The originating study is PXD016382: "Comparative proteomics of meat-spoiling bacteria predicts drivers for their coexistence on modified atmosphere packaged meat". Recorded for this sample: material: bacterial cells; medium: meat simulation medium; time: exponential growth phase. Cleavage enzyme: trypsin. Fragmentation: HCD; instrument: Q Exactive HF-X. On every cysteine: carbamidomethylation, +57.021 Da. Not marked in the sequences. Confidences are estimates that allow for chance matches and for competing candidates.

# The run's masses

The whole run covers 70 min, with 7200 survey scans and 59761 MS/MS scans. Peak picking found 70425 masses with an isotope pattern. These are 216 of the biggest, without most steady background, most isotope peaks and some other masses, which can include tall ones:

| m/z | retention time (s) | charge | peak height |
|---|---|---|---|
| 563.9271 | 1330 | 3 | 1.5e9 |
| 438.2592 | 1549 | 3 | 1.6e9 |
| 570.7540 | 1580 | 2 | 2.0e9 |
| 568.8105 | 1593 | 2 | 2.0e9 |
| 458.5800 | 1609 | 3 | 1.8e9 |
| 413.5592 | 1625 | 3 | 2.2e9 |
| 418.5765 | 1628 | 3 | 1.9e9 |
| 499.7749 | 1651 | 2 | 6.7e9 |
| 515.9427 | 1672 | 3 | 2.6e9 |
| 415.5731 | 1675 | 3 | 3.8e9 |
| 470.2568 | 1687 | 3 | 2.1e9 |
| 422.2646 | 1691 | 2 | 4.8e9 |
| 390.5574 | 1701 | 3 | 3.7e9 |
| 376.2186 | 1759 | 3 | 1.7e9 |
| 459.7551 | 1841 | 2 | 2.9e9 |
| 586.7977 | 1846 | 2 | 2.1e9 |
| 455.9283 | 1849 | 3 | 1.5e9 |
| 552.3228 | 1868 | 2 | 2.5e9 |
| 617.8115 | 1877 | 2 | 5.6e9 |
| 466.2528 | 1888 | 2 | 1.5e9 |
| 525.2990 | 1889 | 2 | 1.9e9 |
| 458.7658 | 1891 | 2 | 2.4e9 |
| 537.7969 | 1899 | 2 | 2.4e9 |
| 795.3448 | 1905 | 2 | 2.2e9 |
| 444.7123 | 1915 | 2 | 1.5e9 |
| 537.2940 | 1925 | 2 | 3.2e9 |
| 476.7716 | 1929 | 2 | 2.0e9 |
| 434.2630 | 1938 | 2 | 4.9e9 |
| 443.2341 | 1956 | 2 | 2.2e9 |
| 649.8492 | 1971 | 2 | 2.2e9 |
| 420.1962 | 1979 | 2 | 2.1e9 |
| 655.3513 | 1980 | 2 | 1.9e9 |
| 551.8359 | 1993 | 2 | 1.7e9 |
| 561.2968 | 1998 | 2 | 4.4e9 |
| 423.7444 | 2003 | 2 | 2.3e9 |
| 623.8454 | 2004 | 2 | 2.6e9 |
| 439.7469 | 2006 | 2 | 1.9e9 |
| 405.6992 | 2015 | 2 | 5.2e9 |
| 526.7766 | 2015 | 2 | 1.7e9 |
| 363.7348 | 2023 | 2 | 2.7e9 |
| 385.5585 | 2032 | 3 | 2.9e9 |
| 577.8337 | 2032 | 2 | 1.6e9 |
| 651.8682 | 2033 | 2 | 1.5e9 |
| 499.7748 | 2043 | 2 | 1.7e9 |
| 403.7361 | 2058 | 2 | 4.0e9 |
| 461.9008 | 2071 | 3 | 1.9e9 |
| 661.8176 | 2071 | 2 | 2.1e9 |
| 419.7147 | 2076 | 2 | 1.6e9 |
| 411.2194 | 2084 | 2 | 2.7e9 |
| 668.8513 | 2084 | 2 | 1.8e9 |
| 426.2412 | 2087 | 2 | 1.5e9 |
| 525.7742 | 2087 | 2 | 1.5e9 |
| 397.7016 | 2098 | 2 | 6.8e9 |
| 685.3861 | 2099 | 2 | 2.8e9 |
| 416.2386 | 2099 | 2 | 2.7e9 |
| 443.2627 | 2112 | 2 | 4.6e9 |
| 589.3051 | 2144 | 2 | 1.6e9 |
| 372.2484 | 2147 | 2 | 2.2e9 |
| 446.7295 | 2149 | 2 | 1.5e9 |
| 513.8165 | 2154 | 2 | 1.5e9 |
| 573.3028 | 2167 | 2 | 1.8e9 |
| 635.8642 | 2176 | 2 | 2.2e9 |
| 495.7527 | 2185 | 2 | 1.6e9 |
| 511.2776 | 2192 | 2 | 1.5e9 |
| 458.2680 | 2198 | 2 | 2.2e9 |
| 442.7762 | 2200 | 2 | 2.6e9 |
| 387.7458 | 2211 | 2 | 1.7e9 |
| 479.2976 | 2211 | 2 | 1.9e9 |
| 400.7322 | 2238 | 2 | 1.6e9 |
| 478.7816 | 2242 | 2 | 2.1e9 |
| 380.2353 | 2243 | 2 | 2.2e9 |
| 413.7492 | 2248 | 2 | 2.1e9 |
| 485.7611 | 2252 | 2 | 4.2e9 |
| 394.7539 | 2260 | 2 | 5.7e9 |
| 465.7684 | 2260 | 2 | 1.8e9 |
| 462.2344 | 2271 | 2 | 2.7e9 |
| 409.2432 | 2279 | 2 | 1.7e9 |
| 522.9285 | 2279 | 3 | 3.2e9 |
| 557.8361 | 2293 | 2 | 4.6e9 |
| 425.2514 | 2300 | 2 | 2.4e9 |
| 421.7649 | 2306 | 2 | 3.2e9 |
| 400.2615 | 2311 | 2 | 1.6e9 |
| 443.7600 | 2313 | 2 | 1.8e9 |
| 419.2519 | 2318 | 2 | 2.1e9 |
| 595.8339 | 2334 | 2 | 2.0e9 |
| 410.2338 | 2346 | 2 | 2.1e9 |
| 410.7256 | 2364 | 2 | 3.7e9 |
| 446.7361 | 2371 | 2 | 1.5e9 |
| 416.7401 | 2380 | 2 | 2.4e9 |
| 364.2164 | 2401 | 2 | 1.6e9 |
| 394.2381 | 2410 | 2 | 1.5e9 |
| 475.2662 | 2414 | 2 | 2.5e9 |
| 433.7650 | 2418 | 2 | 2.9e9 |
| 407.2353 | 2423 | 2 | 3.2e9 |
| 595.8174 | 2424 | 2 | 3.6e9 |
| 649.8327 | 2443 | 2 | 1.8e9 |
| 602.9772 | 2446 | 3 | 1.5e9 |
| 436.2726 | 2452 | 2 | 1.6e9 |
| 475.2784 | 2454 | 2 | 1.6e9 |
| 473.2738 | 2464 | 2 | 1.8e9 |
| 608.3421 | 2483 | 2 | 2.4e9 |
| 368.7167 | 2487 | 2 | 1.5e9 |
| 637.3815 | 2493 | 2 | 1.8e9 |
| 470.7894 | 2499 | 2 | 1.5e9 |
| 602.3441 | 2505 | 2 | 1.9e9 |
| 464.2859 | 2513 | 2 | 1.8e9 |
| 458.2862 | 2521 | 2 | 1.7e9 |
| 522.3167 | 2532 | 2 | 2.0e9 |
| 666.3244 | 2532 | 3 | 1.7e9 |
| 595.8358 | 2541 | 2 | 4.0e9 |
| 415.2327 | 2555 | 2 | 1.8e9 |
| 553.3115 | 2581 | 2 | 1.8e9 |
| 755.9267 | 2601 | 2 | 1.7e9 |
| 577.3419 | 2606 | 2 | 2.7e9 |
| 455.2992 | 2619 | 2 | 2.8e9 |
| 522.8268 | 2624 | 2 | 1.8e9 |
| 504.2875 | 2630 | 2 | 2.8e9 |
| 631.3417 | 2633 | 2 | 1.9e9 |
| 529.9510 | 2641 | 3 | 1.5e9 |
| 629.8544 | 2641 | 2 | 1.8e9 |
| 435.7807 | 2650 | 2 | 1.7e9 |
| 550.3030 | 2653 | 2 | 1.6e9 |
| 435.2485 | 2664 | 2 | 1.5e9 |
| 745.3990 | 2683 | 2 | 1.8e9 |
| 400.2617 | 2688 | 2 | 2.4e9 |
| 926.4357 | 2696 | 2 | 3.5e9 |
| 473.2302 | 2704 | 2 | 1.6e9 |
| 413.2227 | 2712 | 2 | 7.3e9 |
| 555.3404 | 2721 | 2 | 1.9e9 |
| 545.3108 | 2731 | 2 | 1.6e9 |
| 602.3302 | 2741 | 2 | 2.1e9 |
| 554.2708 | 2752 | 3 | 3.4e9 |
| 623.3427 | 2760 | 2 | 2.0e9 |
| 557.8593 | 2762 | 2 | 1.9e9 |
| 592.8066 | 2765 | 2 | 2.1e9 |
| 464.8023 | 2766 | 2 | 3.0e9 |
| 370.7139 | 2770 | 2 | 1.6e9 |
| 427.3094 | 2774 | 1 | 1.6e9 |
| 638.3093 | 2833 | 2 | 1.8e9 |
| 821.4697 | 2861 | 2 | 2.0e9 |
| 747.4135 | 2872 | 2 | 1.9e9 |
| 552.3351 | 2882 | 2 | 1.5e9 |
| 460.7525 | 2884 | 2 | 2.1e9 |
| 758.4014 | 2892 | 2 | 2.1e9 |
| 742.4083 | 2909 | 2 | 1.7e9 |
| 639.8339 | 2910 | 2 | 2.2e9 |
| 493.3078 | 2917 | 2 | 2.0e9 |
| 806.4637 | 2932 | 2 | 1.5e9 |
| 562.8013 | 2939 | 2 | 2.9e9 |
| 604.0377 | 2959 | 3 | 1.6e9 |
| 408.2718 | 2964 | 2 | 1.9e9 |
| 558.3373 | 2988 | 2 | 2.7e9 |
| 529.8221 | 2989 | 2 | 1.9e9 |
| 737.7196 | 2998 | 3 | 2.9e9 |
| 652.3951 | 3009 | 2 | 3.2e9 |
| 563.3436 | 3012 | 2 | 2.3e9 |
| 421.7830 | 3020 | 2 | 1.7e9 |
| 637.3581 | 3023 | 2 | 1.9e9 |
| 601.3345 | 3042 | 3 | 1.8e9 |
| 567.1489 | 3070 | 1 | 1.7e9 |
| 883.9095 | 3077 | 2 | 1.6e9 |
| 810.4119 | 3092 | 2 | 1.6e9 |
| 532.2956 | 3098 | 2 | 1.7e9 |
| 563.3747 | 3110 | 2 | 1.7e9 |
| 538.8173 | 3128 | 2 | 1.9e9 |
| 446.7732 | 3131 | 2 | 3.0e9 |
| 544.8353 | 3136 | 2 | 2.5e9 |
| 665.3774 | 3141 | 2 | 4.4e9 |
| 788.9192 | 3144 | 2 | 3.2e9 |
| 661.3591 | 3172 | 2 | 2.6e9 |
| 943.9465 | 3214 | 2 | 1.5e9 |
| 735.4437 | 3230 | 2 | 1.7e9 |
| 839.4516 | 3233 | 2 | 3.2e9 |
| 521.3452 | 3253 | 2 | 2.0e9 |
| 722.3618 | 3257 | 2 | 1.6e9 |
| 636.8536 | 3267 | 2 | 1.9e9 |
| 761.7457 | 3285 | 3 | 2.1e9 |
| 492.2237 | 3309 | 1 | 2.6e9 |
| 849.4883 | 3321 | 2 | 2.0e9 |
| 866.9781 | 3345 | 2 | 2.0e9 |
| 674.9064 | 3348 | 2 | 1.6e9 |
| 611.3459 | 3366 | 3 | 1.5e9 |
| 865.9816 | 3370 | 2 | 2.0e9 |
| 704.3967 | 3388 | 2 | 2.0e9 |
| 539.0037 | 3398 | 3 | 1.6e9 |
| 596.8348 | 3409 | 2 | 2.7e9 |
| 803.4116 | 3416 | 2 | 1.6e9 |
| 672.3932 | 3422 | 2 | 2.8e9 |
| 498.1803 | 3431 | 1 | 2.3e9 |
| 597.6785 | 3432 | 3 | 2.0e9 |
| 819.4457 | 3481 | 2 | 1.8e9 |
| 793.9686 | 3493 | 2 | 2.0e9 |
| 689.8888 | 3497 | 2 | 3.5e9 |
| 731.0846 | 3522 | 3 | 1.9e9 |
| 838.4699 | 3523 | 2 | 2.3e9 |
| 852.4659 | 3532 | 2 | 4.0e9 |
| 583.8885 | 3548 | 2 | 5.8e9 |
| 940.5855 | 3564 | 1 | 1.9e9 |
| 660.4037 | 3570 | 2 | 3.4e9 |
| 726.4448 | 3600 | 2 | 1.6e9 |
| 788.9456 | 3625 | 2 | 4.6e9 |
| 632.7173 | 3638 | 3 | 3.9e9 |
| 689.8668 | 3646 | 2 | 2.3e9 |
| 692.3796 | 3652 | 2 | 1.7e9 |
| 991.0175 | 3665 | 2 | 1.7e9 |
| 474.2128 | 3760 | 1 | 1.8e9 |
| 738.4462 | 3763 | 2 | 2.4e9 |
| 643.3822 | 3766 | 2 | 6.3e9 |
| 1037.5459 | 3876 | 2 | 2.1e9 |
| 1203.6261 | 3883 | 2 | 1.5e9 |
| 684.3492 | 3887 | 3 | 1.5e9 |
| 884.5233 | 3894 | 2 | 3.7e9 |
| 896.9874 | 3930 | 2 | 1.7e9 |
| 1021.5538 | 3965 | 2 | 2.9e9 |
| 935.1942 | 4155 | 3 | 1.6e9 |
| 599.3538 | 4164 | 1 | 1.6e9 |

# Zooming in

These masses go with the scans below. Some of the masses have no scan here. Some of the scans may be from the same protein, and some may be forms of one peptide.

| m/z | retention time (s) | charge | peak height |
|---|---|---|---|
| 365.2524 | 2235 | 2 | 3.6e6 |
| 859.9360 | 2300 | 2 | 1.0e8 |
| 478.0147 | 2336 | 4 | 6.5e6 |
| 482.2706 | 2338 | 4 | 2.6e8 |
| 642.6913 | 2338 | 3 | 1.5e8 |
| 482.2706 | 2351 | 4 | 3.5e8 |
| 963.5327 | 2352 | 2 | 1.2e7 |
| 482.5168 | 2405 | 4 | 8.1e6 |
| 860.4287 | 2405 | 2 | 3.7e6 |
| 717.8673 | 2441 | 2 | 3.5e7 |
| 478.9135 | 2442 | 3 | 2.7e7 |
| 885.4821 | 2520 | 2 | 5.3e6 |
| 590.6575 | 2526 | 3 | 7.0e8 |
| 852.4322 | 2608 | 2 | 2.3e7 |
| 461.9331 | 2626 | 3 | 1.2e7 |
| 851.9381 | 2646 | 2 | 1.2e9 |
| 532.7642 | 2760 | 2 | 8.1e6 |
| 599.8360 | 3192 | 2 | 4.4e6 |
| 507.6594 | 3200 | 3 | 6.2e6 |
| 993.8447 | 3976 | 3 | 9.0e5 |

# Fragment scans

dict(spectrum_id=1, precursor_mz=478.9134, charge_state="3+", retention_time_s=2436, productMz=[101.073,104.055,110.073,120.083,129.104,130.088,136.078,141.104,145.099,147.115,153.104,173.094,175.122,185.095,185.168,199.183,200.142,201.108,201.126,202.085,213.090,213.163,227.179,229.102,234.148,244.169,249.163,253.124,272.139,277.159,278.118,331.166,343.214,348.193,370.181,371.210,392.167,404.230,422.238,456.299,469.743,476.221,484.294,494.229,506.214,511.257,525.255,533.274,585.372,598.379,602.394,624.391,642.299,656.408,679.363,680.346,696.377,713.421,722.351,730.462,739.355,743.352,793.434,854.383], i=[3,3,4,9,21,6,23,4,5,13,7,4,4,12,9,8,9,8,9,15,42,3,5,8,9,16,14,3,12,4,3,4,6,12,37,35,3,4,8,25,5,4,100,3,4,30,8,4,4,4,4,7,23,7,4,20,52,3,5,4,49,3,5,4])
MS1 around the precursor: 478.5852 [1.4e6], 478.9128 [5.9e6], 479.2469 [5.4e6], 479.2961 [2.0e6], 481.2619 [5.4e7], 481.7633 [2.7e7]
First choice: RDVLPDPMYNSK [near certain, 99%]
Peaks accounted for: 147.115 [y1] | 234.148 [y2] | 348.193 [y3] | 511.257 [y4] | 642.299 [y5] | 739.355 [y6] | 370.181 [y6^2] | 854.383 [y7] | 476.221 [y8^2] | 272.139 [b2] | 371.210 [b3] | 484.294 [b4] | 696.377 [b6] | 793.434 [b7] | 129.104 [y1-H2O] | 130.088 [y1-NH3] | 331.166 [y3-NH3] | 494.229 [y4-NH3] | 343.214 [a3] | 456.299 [a4] | 185.095 [PD-CO internal] | 185.168 [VL-CO internal] | 201.108 [PM-CO internal] | 202.085 [NS internal] | 213.090 [PD internal] | 213.163 [VL internal] | 229.102 [PM internal] | 278.118 [YN internal] | 392.167 [PMY internal] | 506.214 [PMYN internal] | 104.055 [imm(M)] | 136.078 [imm(Y)]

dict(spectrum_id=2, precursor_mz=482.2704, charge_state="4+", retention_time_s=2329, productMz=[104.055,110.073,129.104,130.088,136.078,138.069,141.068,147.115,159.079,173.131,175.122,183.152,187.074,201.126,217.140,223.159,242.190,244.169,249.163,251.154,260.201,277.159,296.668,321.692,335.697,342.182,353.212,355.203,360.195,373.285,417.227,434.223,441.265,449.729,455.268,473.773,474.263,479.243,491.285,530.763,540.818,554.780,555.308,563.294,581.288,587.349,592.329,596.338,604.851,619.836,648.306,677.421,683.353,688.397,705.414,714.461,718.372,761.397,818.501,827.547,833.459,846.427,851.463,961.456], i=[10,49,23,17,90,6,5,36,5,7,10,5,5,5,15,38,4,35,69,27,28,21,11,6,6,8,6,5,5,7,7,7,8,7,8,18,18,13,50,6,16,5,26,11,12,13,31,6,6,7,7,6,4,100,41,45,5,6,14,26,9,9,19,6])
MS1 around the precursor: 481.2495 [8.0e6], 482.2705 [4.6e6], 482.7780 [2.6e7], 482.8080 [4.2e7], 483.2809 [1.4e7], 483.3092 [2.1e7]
First choice: RVGGANYQVPIEVRPDR [very likely, 90%]
Peaks accounted for: 175.122 [y1] | 321.692 [y5^2] | 491.285 [y8^2] | 540.818 [y9^2] | 604.851 [y10^2] | 441.265 [b5] | 555.308 [b6] | 718.372 [b7] | 846.427 [b8] | 596.338 [y10-NH3^2] | 136.078 [imm(Y)]
Probably mixed in: HINNLLLK/2 at m/z 482.81, with 147.115 [y1] | 251.154 [b2] | 260.201 [y2] | 373.285 [y3] | 479.243 [b4] | 592.329 [b5] | 705.414 [b6] | 714.461 [y6] | 818.501 [b7] | 827.547 [y7]

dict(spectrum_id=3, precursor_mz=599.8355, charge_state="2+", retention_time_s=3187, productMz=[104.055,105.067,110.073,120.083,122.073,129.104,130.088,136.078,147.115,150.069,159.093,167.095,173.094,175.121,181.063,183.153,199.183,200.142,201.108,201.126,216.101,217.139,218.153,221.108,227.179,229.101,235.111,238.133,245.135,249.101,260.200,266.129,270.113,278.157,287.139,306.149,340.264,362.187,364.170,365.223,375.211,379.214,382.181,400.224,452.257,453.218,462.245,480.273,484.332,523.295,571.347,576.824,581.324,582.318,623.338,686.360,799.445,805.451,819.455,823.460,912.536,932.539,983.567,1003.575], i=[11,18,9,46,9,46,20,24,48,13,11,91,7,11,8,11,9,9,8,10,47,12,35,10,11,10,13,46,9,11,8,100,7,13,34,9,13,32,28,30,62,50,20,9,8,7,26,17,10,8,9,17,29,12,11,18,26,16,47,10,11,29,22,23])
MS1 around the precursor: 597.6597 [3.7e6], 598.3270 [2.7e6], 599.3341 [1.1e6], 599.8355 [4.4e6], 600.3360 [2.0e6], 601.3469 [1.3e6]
First choice: SQAILYSAFAK [near certain, 99%]
Peaks accounted for: 147.115 [y1] | 218.153 [y2] | 365.223 [y3] | 523.295 [y5] | 686.360 [y6] | 799.445 [y7] | 912.536 [y8] | 983.567 [y9] | 216.101 [b2] | 287.139 [b3] | 400.224 [b4] | 129.104 [y1-H2O] | 130.088 [y1-NH3] | 200.142 [y2-H2O] | 201.126 [y2-NH3] | 270.113 [b3-NH3] | 306.149 [SAF internal] | 120.083 [imm(F)] | 136.078 [imm(Y)]

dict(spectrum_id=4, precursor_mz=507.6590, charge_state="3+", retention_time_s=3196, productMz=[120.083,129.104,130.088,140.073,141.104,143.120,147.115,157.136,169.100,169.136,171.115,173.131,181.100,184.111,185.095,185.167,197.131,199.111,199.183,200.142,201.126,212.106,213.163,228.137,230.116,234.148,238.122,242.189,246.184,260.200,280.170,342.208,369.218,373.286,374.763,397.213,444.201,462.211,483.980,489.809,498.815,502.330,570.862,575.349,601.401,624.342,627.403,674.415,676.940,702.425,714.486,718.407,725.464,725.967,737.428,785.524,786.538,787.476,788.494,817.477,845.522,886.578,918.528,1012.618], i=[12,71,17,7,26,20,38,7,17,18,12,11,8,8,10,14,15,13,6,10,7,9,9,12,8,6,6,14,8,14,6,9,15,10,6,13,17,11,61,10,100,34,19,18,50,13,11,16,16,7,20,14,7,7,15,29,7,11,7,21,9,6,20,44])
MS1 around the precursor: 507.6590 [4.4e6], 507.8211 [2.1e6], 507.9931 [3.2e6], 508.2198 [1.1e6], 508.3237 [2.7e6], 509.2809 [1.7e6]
First choice: APVIKPGALVSEIVK [near certain, 99%]
Peaks accounted for: 147.115 [y1] | 246.184 [y2] | 575.349 [y5] | 674.415 [y6] | 1012.618 [y10] | 570.862 [y11^2] | 627.403 [y12^2] | 676.940 [y13^2] | 725.464 [y14^2] | 483.980 [y14^3] | 169.100 [b2] | 129.104 [y1-H2O] | 130.088 [y1-NH3] | 141.104 [a2] | 342.208 [EIV internal] | 725.967 [y14^2 M+1]
Probably mixed in: QTALVELLK/2 at m/z 507.82, with 230.116 [b2] | 260.200 [y2] | 373.286 [y3] | 502.330 [y4] | 601.401 [y5] | 714.486 [y6] | 785.524 [y7] | 886.578 [y8]

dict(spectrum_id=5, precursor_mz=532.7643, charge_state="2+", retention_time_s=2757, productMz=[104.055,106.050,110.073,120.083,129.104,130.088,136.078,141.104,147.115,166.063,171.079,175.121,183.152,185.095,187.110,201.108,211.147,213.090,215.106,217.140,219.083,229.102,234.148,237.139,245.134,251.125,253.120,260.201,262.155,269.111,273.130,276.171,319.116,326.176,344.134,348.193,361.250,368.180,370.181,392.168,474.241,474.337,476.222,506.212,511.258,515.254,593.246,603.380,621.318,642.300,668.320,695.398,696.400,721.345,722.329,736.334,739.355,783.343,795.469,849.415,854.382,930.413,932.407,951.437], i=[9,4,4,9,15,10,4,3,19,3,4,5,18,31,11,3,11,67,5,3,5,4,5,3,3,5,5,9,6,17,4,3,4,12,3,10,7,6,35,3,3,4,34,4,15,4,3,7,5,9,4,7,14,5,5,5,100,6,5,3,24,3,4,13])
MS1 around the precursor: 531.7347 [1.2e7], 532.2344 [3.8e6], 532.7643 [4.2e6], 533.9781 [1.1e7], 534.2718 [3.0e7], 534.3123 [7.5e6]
Against scan 1, this peptide measures about 370.20 Da lighter. The peaks in common include that scan's y2, y3, y4, y5, y6, y6^2, y7 and y8^2. Shifted by that mass: that scan's b6 to 326.176 (b3 here).
First choice: LPDPMYNSK [near certain, 99%]
Peaks accounted for: 147.115 [y1] | 234.148 [y2] | 348.193 [y3] | 511.258 [y4] | 642.300 [y5] | 739.355 [y6] | 370.181 [y6^2] | 854.382 [y7] | 951.437 [y8] | 476.222 [y8^2] | 211.147 [b2] | 326.176 [b3] | 129.104 [y1-H2O] | 130.088 [y1-NH3] | 721.345 [y6-H2O] | 722.329 [y6-NH3] | 183.152 [a2] | 185.095 [PD-CO internal] | 201.108 [PM-CO internal] | 213.090 [PD internal] | 229.102 [PM internal] | 344.134 [DPM internal] | 392.168 [PMY internal] | 506.212 [PMYN internal] | 593.246 [PMYNS internal] | 104.055 [imm(M)] | 136.078 [imm(Y)]

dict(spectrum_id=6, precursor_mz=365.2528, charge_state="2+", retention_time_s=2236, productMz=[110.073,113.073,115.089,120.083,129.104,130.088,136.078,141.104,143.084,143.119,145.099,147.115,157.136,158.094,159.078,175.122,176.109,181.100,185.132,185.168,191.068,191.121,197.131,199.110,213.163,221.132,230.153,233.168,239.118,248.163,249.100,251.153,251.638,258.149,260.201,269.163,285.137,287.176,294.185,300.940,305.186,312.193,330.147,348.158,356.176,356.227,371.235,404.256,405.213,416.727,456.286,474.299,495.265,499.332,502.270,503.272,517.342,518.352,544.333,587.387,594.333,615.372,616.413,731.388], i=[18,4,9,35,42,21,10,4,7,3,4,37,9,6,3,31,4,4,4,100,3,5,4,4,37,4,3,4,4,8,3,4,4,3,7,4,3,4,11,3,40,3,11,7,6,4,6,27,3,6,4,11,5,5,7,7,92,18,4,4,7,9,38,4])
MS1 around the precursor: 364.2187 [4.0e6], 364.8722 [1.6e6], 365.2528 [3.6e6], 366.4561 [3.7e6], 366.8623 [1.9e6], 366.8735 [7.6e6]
First choice: IVLVGTK [near certain, 99%]
Peaks accounted for: 147.115 [y1] | 248.163 [y2] | 305.186 [y3] | 404.256 [y4] | 517.342 [y5] | 616.413 [y6] | 213.163 [b2] | 129.104 [y1-H2O] | 130.088 [y1-NH3] | 230.153 [y2-H2O] | 287.176 [y3-H2O] | 499.332 [y5-H2O] | 185.168 [a2] | 159.078 [GT internal] | 258.149 [VGT internal] | 371.235 [LVGT internal]

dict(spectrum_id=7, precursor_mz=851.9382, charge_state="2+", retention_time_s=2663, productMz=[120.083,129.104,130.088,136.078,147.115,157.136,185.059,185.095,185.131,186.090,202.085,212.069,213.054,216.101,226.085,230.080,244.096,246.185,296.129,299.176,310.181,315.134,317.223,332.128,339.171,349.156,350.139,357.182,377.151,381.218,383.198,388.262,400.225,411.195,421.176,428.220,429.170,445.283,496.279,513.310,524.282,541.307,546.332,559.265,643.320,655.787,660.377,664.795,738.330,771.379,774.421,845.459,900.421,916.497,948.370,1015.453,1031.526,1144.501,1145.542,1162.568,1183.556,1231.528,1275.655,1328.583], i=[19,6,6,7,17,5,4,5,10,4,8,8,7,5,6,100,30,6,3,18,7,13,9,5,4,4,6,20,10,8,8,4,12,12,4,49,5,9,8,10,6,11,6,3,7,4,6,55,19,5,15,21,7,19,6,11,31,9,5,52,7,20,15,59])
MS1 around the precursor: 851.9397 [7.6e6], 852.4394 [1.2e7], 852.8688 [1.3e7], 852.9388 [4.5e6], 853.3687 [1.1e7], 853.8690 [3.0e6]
First choice: LANEIMDAANNTGAAVK [near certain, 99%]
Peaks accounted for: 147.115 [y1] | 246.185 [y2] | 317.223 [y3] | 388.262 [y4] | 445.283 [y5] | 546.332 [y6] | 660.377 [y7] | 774.421 [y8] | 845.459 [y9] | 916.497 [y10] | 1031.526 [y11] | 1162.568 [y12] | 1275.655 [y13] | 185.131 [b2] | 299.176 [b3] | 428.220 [b4] | 541.307 [b5] | 129.104 [y1-H2O] | 130.088 [y1-NH3] | 1145.542 [y12-NH3] | 411.195 [b4-NH3] | 524.282 [b5-NH3] | 157.136 [a2] | 400.225 [a4] | 513.310 [a5] | 315.134 [ANE internal] | 339.171 [NEI-H2O internal] | 357.182 [NEI internal]
Probably mixed in: DNFPSEDEQFDAYK/2 at m/z 852.87, with 230.080 [b2] | 310.181 [y2] | 377.151 [b3] | 381.218 [y3] | 643.320 [y5] | 771.379 [y6] | 900.421 [y7] | 1015.453 [y8] | 1144.501 [y9] | 1231.528 [y10] | 1328.583 [y11]

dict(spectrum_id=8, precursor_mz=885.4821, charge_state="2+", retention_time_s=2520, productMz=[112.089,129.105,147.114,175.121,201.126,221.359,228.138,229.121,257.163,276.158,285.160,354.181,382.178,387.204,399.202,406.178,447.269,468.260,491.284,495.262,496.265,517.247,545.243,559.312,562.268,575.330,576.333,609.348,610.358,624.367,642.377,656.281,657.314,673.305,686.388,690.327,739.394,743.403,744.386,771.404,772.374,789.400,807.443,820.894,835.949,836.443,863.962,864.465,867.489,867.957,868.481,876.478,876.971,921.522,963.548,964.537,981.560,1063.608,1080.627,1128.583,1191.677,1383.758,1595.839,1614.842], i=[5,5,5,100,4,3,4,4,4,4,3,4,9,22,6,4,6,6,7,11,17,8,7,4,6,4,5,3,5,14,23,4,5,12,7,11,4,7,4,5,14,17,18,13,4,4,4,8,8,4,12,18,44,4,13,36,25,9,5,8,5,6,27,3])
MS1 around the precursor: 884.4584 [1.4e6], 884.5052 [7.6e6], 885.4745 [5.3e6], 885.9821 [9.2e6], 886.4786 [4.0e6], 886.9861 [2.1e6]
Relative to scan 2, the neutral mass is about 156.10 Da lighter. Recurring here: scan 2's y1 and y8^2. Moved by the same mass: that scan's b5 to 285.160 (b4 here), b6 to 399.202 (b5 here), b7 to 562.268 (b6 here), b8 to 690.327 (b7 here).
First choice: VGGANYQVPIEVRPDR [near certain, 99%]
Peaks accounted for: 175.121 [y1] | 387.204 [y3] | 642.377 [y5] | 981.560 [y8] | 491.284 [y8^2] | 1080.627 [y9] | 686.388 [y11^2] | 743.403 [y12^2] | 835.949 [y15^2] | 285.160 [b4] | 399.202 [b5] | 562.268 [b6] | 690.327 [b7] | 789.400 [b8] | 1128.583 [b11] | 1383.758 [b13] | 1595.839 [b15] | 624.367 [y5-H2O] | 963.548 [y8-H2O] | 964.537 [y8-NH3] | 1063.608 [y9-NH3] | 382.178 [b5-NH3] | 545.243 [b6-NH3] | 673.305 [b7-NH3] | 772.374 [b8-NH3] | 129.105 [a2] | 257.163 [a4] | 876.478 [precursor-H2O^2] | 876.971 [precursor-NH3^2] | 201.126 [EV-CO internal] | 228.138 [QV internal] | 229.121 [EV internal] | 406.178 [NYQ internal] | 468.260 [VRPD internal] | 112.089 [imm(R-NH3)]

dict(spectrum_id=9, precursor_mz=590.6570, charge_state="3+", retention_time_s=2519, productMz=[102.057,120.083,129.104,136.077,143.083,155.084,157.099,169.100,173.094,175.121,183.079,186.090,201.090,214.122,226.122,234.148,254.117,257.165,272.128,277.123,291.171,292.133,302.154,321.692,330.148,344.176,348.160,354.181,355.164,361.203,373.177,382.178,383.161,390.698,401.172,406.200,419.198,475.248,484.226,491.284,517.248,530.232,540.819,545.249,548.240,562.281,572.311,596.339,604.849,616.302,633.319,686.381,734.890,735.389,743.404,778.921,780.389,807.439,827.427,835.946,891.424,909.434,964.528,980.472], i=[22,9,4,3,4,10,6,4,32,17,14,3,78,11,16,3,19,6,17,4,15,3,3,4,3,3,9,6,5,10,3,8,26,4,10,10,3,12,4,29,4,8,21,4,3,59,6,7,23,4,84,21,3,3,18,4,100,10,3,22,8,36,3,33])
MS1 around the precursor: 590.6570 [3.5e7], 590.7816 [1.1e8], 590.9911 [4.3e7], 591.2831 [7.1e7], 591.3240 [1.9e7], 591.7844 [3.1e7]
The same neutral mass as scan 8, in a different charge state and at about the same time. Shared peaks include scan 8's y1, y8^2, y11^2, y12^2 and y15^2.
First choice: VGGANYQVPIEVRPDR [near certain, 99%]
Peaks accounted for: 175.121 [y1] | 321.692 [y5^2] | 491.284 [y8^2] | 540.819 [y9^2] | 604.849 [y10^2] | 686.381 [y11^2] | 743.404 [y12^2] | 778.921 [y13^2] | 807.439 [y14^2] | 835.946 [y15^2] | 157.099 [b2] | 214.122 [b3] | 964.528 [y8-NH3] | 596.339 [y10-NH3^2] | 734.890 [y12-NH3^2] | 827.427 [y15-NH3^2] | 382.178 [b5-NH3] | 129.104 [a2] | 186.090 [GGA internal] | 102.057 [imm(E)] | 136.077 [imm(Y)] | 735.389 [y12-NH3^2 M+1]
Probably mixed in: EAAEFASNWR/2 at m/z 590.78, with 201.090 [b2] | 272.128 [b3] | 361.203 [y2] | 401.172 [b4] | 475.248 [y3] | 548.240 [b5] | 562.281 [y4] | 633.319 [y5] | 780.389 [y6] | 909.434 [y7] | 980.472 [y8]

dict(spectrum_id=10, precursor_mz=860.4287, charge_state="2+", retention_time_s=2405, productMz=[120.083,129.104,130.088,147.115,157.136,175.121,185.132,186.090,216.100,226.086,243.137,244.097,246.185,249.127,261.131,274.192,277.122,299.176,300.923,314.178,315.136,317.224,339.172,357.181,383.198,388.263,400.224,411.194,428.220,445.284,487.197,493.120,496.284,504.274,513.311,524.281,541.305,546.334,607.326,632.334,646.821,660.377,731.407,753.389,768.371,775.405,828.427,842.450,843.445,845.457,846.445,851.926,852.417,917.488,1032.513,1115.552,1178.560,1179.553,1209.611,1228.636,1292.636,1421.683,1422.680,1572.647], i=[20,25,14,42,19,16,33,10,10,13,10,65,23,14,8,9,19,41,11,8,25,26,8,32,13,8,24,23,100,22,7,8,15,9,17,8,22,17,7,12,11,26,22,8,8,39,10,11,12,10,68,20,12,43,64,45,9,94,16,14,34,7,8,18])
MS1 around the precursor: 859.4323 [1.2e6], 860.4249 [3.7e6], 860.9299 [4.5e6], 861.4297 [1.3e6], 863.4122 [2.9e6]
Relative to scan 7, this peptide measures about 16.98 Da heavier. Recurring here: that scan's b5, y1, y2, y3, y4, y5, y6 and y7. Shifted by that mass: that scan's y12 to 1179.553, y13 to 1292.636.
First choice: LANEIM[Oxidation]DAAN[Deamidated]NTGAAVK [very likely, 95%]
Peaks accounted for: 147.115 [y1] | 246.185 [y2] | 317.224 [y3] | 388.263 [y4] | 445.284 [y5] | 546.334 [y6] | 660.377 [y7] | 775.405 [y8] | 846.445 [y9] | 917.488 [y10] | 1032.513 [y11] | 1179.553 [y12] | 1292.636 [y13] | 646.821 [y13^2] | 1421.683 [y14] | 768.371 [y15^2] | 185.132 [b2] | 299.176 [b3] | 428.220 [b4] | 541.305 [b5] | 129.104 [y1-H2O] | 130.088 [y1-NH3] | 828.427 [y9-H2O] | 1115.552 [y12-CH4SO] | 1228.636 [y13-CH4SO] | 411.194 [b4-NH3] | 524.281 [b5-NH3] | 157.136 [a2] | 400.224 [a4] | 513.311 [a5] | 186.090 [AN internal] | 216.100 [NT internal] | 226.086 [NE-H2O internal] | 243.137 [EI internal] | 244.097 [NE internal] | 261.131 [IM[Oxidation] internal] | 315.136 [ANE internal] | 339.172 [NEI-H2O internal] | 357.181 [NEI internal] | 1422.680 [y14 M+1]

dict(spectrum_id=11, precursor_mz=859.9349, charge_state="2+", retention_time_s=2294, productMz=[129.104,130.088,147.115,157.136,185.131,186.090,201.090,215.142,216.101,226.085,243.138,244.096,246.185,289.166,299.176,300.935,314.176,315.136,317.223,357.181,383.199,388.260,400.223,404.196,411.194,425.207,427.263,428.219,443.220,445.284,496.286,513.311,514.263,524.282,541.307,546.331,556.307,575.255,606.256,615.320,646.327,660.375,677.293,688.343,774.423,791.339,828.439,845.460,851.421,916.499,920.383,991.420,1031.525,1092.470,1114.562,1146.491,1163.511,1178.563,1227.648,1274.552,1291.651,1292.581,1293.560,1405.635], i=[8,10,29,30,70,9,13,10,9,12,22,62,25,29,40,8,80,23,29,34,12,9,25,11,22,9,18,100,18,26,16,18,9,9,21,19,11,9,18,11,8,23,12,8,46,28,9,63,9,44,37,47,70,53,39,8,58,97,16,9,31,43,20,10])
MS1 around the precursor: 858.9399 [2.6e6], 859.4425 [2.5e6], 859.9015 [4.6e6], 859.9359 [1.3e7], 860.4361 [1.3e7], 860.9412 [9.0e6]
Compared with scan 10, the neutral mass is about 0.99 Da lighter. Shared peaks include that scan's b5, y1, y2, y3, y4, y5, y6 and y7. Moved by the same mass: scan 10's y8 to 774.423, y9 to 845.460, y10 to 916.499, y11 to 1031.525, y12 to 1178.563.
First choice: LANEIM[Oxidation]DAANNTGAAVK [near certain, 99%]
Peaks accounted for: 147.115 [y1] | 246.185 [y2] | 317.223 [y3] | 388.260 [y4] | 445.284 [y5] | 546.331 [y6] | 660.375 [y7] | 774.423 [y8] | 845.460 [y9] | 916.499 [y10] | 1031.525 [y11] | 1178.563 [y12] | 1291.651 [y13] | 646.327 [y13^2] | 185.131 [b2] | 299.176 [b3] | 428.219 [b4] | 541.307 [b5] | 688.343 [b6] | 129.104 [y1-H2O] | 130.088 [y1-NH3] | 828.439 [y9-NH3] | 1114.562 [y12-CH4SO] | 1227.648 [y13-CH4SO] | 411.194 [b4-NH3] | 524.282 [b5-NH3] | 157.136 [a2] | 400.223 [a4] | 513.311 [a5] | 851.421 [precursor-NH3^2] | 186.090 [AN internal] | 215.142 [EI-CO internal] | 216.101 [NT internal] | 226.085 [NE-H2O internal] | 243.138 [EI internal] | 244.096 [NE internal] | 315.136 [ANE internal] | 357.181 [NEI internal]
Probably mixed in: LAELEATAENASDDNR/2 at m/z 859.91, with 289.166 [y2] | 314.176 [b3] | 404.196 [y3] | 427.263 [b4] | 556.307 [b5] | 606.256 [y5] | 677.293 [y6] | 791.339 [y7] | 920.383 [y8] | 991.420 [y9] | 1092.470 [y10] | 1163.511 [y11] | 1405.635 [y13]

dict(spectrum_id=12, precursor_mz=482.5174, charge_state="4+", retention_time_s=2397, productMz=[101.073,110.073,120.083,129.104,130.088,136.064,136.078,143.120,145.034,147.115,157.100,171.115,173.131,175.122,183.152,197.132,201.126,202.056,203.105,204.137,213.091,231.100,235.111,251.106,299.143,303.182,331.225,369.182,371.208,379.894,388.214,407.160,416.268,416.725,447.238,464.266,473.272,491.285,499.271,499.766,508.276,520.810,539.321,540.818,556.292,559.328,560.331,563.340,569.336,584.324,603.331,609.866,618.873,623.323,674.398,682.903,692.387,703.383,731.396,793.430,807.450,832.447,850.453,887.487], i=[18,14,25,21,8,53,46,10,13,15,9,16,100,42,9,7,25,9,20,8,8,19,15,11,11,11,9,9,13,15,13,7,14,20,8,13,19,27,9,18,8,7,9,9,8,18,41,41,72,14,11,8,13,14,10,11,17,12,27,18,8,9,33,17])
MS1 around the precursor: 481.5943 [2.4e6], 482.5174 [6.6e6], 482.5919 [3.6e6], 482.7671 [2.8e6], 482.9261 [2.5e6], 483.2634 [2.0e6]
First choice: VGGAN[Deamidated]YQVPIEVRPDRR [likely, 80%]; else VGGANYQVPIEVRPDRR as its M+1 isotope [long shot, 15%]
Deamidation and a 13C precursor both add about 1 Da.
Peaks accounted for, assuming the first: 175.122 [y1] | 331.225 [y2] | 464.266 [y7^2] | 520.810 [y8^2] | 569.336 [y9^2] | 379.894 [y9^3] | 618.873 [y10^2] | 682.903 [y11^2] | 157.100 [b2] | 560.331 [y9-H2O^2] | 609.866 [y10-H2O^2] | 129.104 [a2] | 407.160 [N[Deamidated]YQ internal] | 101.073 [imm(Q)] | 136.078 [imm(Y)]

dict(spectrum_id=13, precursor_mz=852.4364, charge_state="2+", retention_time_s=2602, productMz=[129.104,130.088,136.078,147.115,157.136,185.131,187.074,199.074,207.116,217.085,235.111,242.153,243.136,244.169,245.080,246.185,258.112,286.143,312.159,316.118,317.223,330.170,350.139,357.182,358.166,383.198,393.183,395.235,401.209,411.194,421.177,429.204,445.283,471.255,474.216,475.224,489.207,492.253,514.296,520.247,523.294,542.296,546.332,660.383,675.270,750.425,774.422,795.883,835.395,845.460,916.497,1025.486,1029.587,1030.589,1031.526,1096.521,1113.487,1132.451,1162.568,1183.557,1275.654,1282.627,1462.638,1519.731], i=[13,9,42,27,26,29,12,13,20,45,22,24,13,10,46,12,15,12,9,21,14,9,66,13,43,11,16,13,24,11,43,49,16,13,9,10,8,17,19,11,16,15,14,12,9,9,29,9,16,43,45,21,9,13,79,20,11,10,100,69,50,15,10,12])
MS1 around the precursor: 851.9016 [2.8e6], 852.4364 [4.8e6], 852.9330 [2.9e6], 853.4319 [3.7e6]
Relative to scan 7, this peptide measures about 1.00 Da heavier. The peaks in common include that scan's y6, y7, y8, y9, y10, y11, y12 and y13.
First choice: LAN[Deamidated]EIMDAANNTGAAVK [very likely, 90%]
Peaks accounted for: 147.115 [y1] | 246.185 [y2] | 317.223 [y3] | 445.283 [y5] | 546.332 [y6] | 660.383 [y7] | 774.422 [y8] | 845.460 [y9] | 916.497 [y10] | 1031.526 [y11] | 1162.568 [y12] | 1275.654 [y13] | 1519.731 [y15] | 795.883 [y16^2] | 185.131 [b2] | 429.204 [b4] | 129.104 [y1-H2O] | 130.088 [y1-NH3] | 411.194 [b4-H2O] | 157.136 [a2] | 401.209 [a4] | 242.153 [AAV internal] | 258.112 [DAA internal] | 316.118 [AN[Deamidated]E internal] | 358.166 [N[Deamidated]EI internal] | 489.207 [N[Deamidated]EIM internal]

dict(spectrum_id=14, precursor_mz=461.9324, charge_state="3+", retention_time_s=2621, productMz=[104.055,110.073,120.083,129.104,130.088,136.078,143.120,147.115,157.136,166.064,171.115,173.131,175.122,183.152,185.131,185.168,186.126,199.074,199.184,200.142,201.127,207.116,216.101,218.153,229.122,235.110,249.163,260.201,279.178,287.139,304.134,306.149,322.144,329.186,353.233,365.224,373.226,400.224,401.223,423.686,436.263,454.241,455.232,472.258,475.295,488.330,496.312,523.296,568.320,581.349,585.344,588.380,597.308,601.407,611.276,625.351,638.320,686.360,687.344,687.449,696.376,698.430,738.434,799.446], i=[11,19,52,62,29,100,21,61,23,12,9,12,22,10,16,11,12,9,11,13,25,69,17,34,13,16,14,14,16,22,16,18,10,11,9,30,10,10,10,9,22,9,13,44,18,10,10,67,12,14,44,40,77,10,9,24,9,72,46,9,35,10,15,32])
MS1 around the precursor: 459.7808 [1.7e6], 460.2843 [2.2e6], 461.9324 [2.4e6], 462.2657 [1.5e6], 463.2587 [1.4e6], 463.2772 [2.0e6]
Compared with scan 3, this peptide measures about 185.12 Da heavier. Recurring here: scan 3's y1, y2, y3, y5, y6 and y7. Shifted by that mass: that scan's b2 to 401.223 (b4 here), b3 to 472.258 (b5 here), b4 to 585.344 (b6 here).
First choice: GKSQAILYSAFAK [near certain, 99%]
Peaks accounted for: 147.115 [y1] | 218.153 [y2] | 365.224 [y3] | 436.263 [y4] | 523.296 [y5] | 686.360 [y6] | 799.446 [y7] | 400.224 [y7^2] | 186.126 [b2] | 401.223 [b4] | 472.258 [b5] | 585.344 [b6] | 698.430 [b7] | 129.104 [y1-H2O] | 130.088 [y1-NH3] | 200.142 [y2-H2O] | 201.127 [y2-NH3] | 455.232 [b5-NH3] | 568.320 [b6-NH3] | 373.226 [a4] | 157.136 [AI-CO internal] | 185.131 [AI internal] | 216.101 [SQ internal] | 287.139 [SQA internal] | 304.134 [YSA-H2O internal] | 306.149 [SAF internal] | 322.144 [YSA internal] | 120.083 [imm(F)] | 136.078 [imm(Y)]

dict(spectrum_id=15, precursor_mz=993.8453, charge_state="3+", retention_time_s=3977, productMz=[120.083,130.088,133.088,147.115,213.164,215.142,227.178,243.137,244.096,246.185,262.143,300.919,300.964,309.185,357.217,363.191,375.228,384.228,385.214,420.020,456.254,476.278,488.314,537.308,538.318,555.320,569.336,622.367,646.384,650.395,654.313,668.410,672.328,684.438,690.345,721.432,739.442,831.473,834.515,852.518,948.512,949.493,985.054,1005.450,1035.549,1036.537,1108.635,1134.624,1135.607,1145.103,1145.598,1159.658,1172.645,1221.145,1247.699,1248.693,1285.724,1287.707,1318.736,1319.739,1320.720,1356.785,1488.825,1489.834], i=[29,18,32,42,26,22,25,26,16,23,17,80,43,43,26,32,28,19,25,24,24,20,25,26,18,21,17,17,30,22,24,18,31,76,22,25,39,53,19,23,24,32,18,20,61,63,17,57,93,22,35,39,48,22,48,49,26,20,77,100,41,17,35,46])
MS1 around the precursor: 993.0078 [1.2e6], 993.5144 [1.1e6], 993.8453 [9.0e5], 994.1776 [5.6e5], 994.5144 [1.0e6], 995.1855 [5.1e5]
First choice: IESTTGTPAM[Oxidation]EVFDQAINNIM[Oxidation]PVLEVK [very likely, 90%]
Peaks accounted for: 147.115 [y1] | 246.185 [y2] | 375.228 [y3] | 488.314 [y4] | 684.438 [y6] | 831.473 [y7] | 1172.645 [y10] | 1285.724 [y11] | 1356.785 [y12] | 1145.598 [y20^2] | 243.137 [b2] | 690.345 [b7] | 130.088 [y1-NH3] | 357.217 [y3-H2O] | 672.328 [b7-H2O] | 215.142 [a2] | 120.083 [imm(F)]

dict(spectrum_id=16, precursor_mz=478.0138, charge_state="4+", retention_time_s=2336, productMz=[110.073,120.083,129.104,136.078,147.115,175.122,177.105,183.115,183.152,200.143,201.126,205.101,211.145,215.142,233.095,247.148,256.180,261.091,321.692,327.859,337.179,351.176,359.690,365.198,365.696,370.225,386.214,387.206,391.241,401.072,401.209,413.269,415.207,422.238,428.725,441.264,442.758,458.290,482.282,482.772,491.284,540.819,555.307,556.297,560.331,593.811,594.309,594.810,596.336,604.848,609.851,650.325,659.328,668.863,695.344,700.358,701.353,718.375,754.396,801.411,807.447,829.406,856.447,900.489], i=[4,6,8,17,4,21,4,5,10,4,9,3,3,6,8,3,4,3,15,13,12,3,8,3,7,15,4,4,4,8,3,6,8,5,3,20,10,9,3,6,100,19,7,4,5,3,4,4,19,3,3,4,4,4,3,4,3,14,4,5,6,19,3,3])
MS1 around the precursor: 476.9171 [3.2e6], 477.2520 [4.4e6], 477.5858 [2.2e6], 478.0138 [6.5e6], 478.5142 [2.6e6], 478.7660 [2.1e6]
Compared with scan 2, this peptide measures about 17.03 Da lighter. Shared peaks include scan 2's b5, b6, b7, y1, y5^2, y8^2 and y9^2. Moved by the same mass, divided by the ion's charge: scan 2's b8 to 829.406, y10^2 to 596.336.
First choice: RVGGANYQ[Ammonia-loss]VPIEVRPDR [very likely, 90%]
Peaks accounted for: 175.122 [y1] | 387.206 [y3] | 321.692 [y5^2] | 386.214 [y6^2] | 442.758 [y7^2] | 491.284 [y8^2] | 327.859 [y8^3] | 540.819 [y9^2] | 596.336 [y10^2] | 256.180 [b2] | 370.225 [b4] | 441.264 [b5] | 555.307 [b6] | 718.375 [b7] | 359.690 [b7^2] | 829.406 [b8] | 415.207 [b8^2] | 754.396 [y6-NH3] | 482.282 [y8-H2O^2] | 482.772 [y8-NH3^2] | 668.863 [y11-H2O^2] | 120.083 [b2-NH3^2] | 177.105 [b4-NH3^2] | 700.358 [b7-H2O] | 701.353 [b7-NH3] | 351.176 [b7-NH3^2] | 413.269 [a5] | 801.411 [a8] | 183.152 [PI-CO internal] | 211.145 [PI internal] | 136.078 [imm(Y)]

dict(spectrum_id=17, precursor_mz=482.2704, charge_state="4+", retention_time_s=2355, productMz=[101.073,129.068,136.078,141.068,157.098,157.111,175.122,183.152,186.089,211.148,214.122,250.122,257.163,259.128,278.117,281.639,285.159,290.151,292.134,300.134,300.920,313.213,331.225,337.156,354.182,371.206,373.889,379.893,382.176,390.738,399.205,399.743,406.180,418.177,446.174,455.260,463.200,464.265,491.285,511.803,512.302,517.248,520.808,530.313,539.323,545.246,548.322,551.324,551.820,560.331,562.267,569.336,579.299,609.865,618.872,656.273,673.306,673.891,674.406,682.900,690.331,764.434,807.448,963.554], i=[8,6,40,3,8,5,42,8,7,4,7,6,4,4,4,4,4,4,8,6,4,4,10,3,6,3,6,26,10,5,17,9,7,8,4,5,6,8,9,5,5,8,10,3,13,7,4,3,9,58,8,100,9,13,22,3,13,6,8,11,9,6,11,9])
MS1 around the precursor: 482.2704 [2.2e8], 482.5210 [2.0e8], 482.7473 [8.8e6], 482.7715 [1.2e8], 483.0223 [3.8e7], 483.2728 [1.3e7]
Relative to scan 8, this peptide measures about 156.10 Da heavier. The peaks in common include that scan's b4, b5, b6, b7 and y1. Shifted by that mass, divided by the ion's charge: scan 8's y8^2 to 569.336 (y9^2 here), y11^2 to 764.434 (y12^2 here).
First choice: VGGANYQVPIEVRPDRR [near certain, 99%]
Peaks accounted for: 175.122 [y1] | 331.225 [y2] | 399.743 [y6^2] | 464.265 [y7^2] | 520.808 [y8^2] | 569.336 [y9^2] | 379.893 [y9^3] | 618.872 [y10^2] | 682.900 [y11^2] | 764.434 [y12^2] | 157.098 [b2] | 214.122 [b3] | 285.159 [b4] | 399.205 [b5] | 562.267 [b6] | 690.331 [b7] | 157.111 [y1-H2O] | 313.213 [y2-H2O] | 390.738 [y6-H2O^2] | 455.260 [y7-H2O^2] | 511.803 [y8-H2O^2] | 560.331 [y9-H2O^2] | 609.865 [y10-H2O^2] | 673.891 [y11-H2O^2] | 382.176 [b5-NH3] | 545.246 [b6-NH3] | 673.306 [b7-NH3] | 257.163 [a4] | 371.206 [a5] | 129.068 [GA internal] | 183.152 [PI-CO internal] | 186.089 [AN internal] | 211.148 [PI internal] | 250.122 [NY-CO internal] | 278.117 [NY internal] | 292.134 [YQ internal] | 300.134 [GGAN internal] | 406.180 [NYQ internal] | 101.073 [imm(Q)] | 136.078 [imm(Y)] | 512.302 [y8-H2O^2 M+1]

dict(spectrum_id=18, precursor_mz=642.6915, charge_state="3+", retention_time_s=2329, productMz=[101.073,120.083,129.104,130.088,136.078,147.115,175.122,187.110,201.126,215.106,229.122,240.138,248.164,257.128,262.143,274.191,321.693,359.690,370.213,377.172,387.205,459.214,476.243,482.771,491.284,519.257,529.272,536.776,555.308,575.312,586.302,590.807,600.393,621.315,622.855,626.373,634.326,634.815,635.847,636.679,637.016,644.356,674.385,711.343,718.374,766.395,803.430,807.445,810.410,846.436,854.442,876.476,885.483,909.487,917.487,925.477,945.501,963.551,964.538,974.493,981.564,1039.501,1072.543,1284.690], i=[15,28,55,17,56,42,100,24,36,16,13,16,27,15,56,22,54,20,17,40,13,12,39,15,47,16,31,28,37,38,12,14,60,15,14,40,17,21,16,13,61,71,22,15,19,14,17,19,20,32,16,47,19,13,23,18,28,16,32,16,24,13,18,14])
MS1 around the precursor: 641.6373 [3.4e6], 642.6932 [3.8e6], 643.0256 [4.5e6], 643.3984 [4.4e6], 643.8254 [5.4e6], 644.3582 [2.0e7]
The same neutral mass as scan 2, in a different charge state and at about the same time. Shared peaks include scan 2's b6, b7, b8, y1, y5^2 and y8^2.
First choice: RVGGANYQVPIEVRPDR [near certain, 99%]
Peaks accounted for: 175.122 [y1] | 387.205 [y3] | 321.693 [y5^2] | 981.564 [y8] | 491.284 [y8^2] | 885.483 [y16^2] | 555.308 [b6] | 718.374 [b7] | 359.690 [b7^2] | 846.436 [b8] | 945.501 [b9] | 1284.690 [b12] | 876.476 [b16^2] | 963.551 [y8-H2O] | 964.538 [y8-NH3] | 482.771 [y8-NH3^2] | 120.083 [b2-NH3^2] | 637.016 [precursor-NH3^3] | 101.073 [imm(Q)] | 136.078 [imm(Y)]

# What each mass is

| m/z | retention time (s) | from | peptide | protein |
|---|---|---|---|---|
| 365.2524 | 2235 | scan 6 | IVLVGTK | G5 domain-containing protein (A0A1D2KGJ2) |
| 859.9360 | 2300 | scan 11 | LANEIM[Oxidation]DAANNTGAAVK | rpsG |
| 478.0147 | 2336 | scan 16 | RVGGANYQ[Ammonia-loss]VPIEVRPDR | rpsG |
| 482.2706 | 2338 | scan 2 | RVGGANYQVPIEVRPDR | rpsG |
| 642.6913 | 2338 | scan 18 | RVGGANYQVPIEVRPDR | rpsG |
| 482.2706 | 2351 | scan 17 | VGGANYQVPIEVRPDRR | rpsG |
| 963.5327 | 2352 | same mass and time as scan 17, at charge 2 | VGGANYQVPIEVRPDRR | rpsG |
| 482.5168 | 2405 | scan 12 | VGGAN[Deamidated]YQVPIEVRPDRR (uncertain) | rpsG |
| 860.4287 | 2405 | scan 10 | LANEIM[Oxidation]DAAN[Deamidated]NTGAAVK | rpsG |
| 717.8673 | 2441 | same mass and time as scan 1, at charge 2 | RDVLPDPMYNSK | rpsG |
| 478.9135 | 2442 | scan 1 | RDVLPDPMYNSK | rpsG |
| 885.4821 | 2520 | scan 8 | VGGANYQVPIEVRPDR | rpsG |
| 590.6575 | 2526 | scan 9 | VGGANYQVPIEVRPDR | rpsG |
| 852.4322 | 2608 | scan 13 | LAN[Deamidated]EIMDAANNTGAAVK | rpsG |
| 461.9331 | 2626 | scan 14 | GKSQAILYSAFAK | rpsG |
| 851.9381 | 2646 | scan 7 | LANEIMDAANNTGAAVK | rpsG |
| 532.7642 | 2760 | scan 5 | LPDPMYNSK | rpsG |
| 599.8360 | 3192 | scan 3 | SQAILYSAFAK | rpsG |
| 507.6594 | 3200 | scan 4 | APVIKPGALVSEIVK | G5 domain-containing protein (A0A1D2KGJ2) |
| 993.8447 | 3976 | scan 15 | IESTTGTPAM[Oxidation]EVFDQAINNIM[Oxidation]PVLEVK | rpsG |

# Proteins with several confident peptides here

- Scans 1, 2, 3, 5, 7, 8, 9, 10, 11, 12, 13, 14, 15, 16, 17 and 18: 9 peptides of Small ribosomal subunit protein uS7 (rpsG, A0A1D2LJ94). These scans cover residues 10-21, 37-76, 79-96 and 120-136 of its 156 residues.
- Scans 4 and 6: 2 peptides of G5 domain-containing protein (CNY62_06125, A0A1D2KGJ2). These scans cover residues 49-63 and 188-194 of its 325 residues.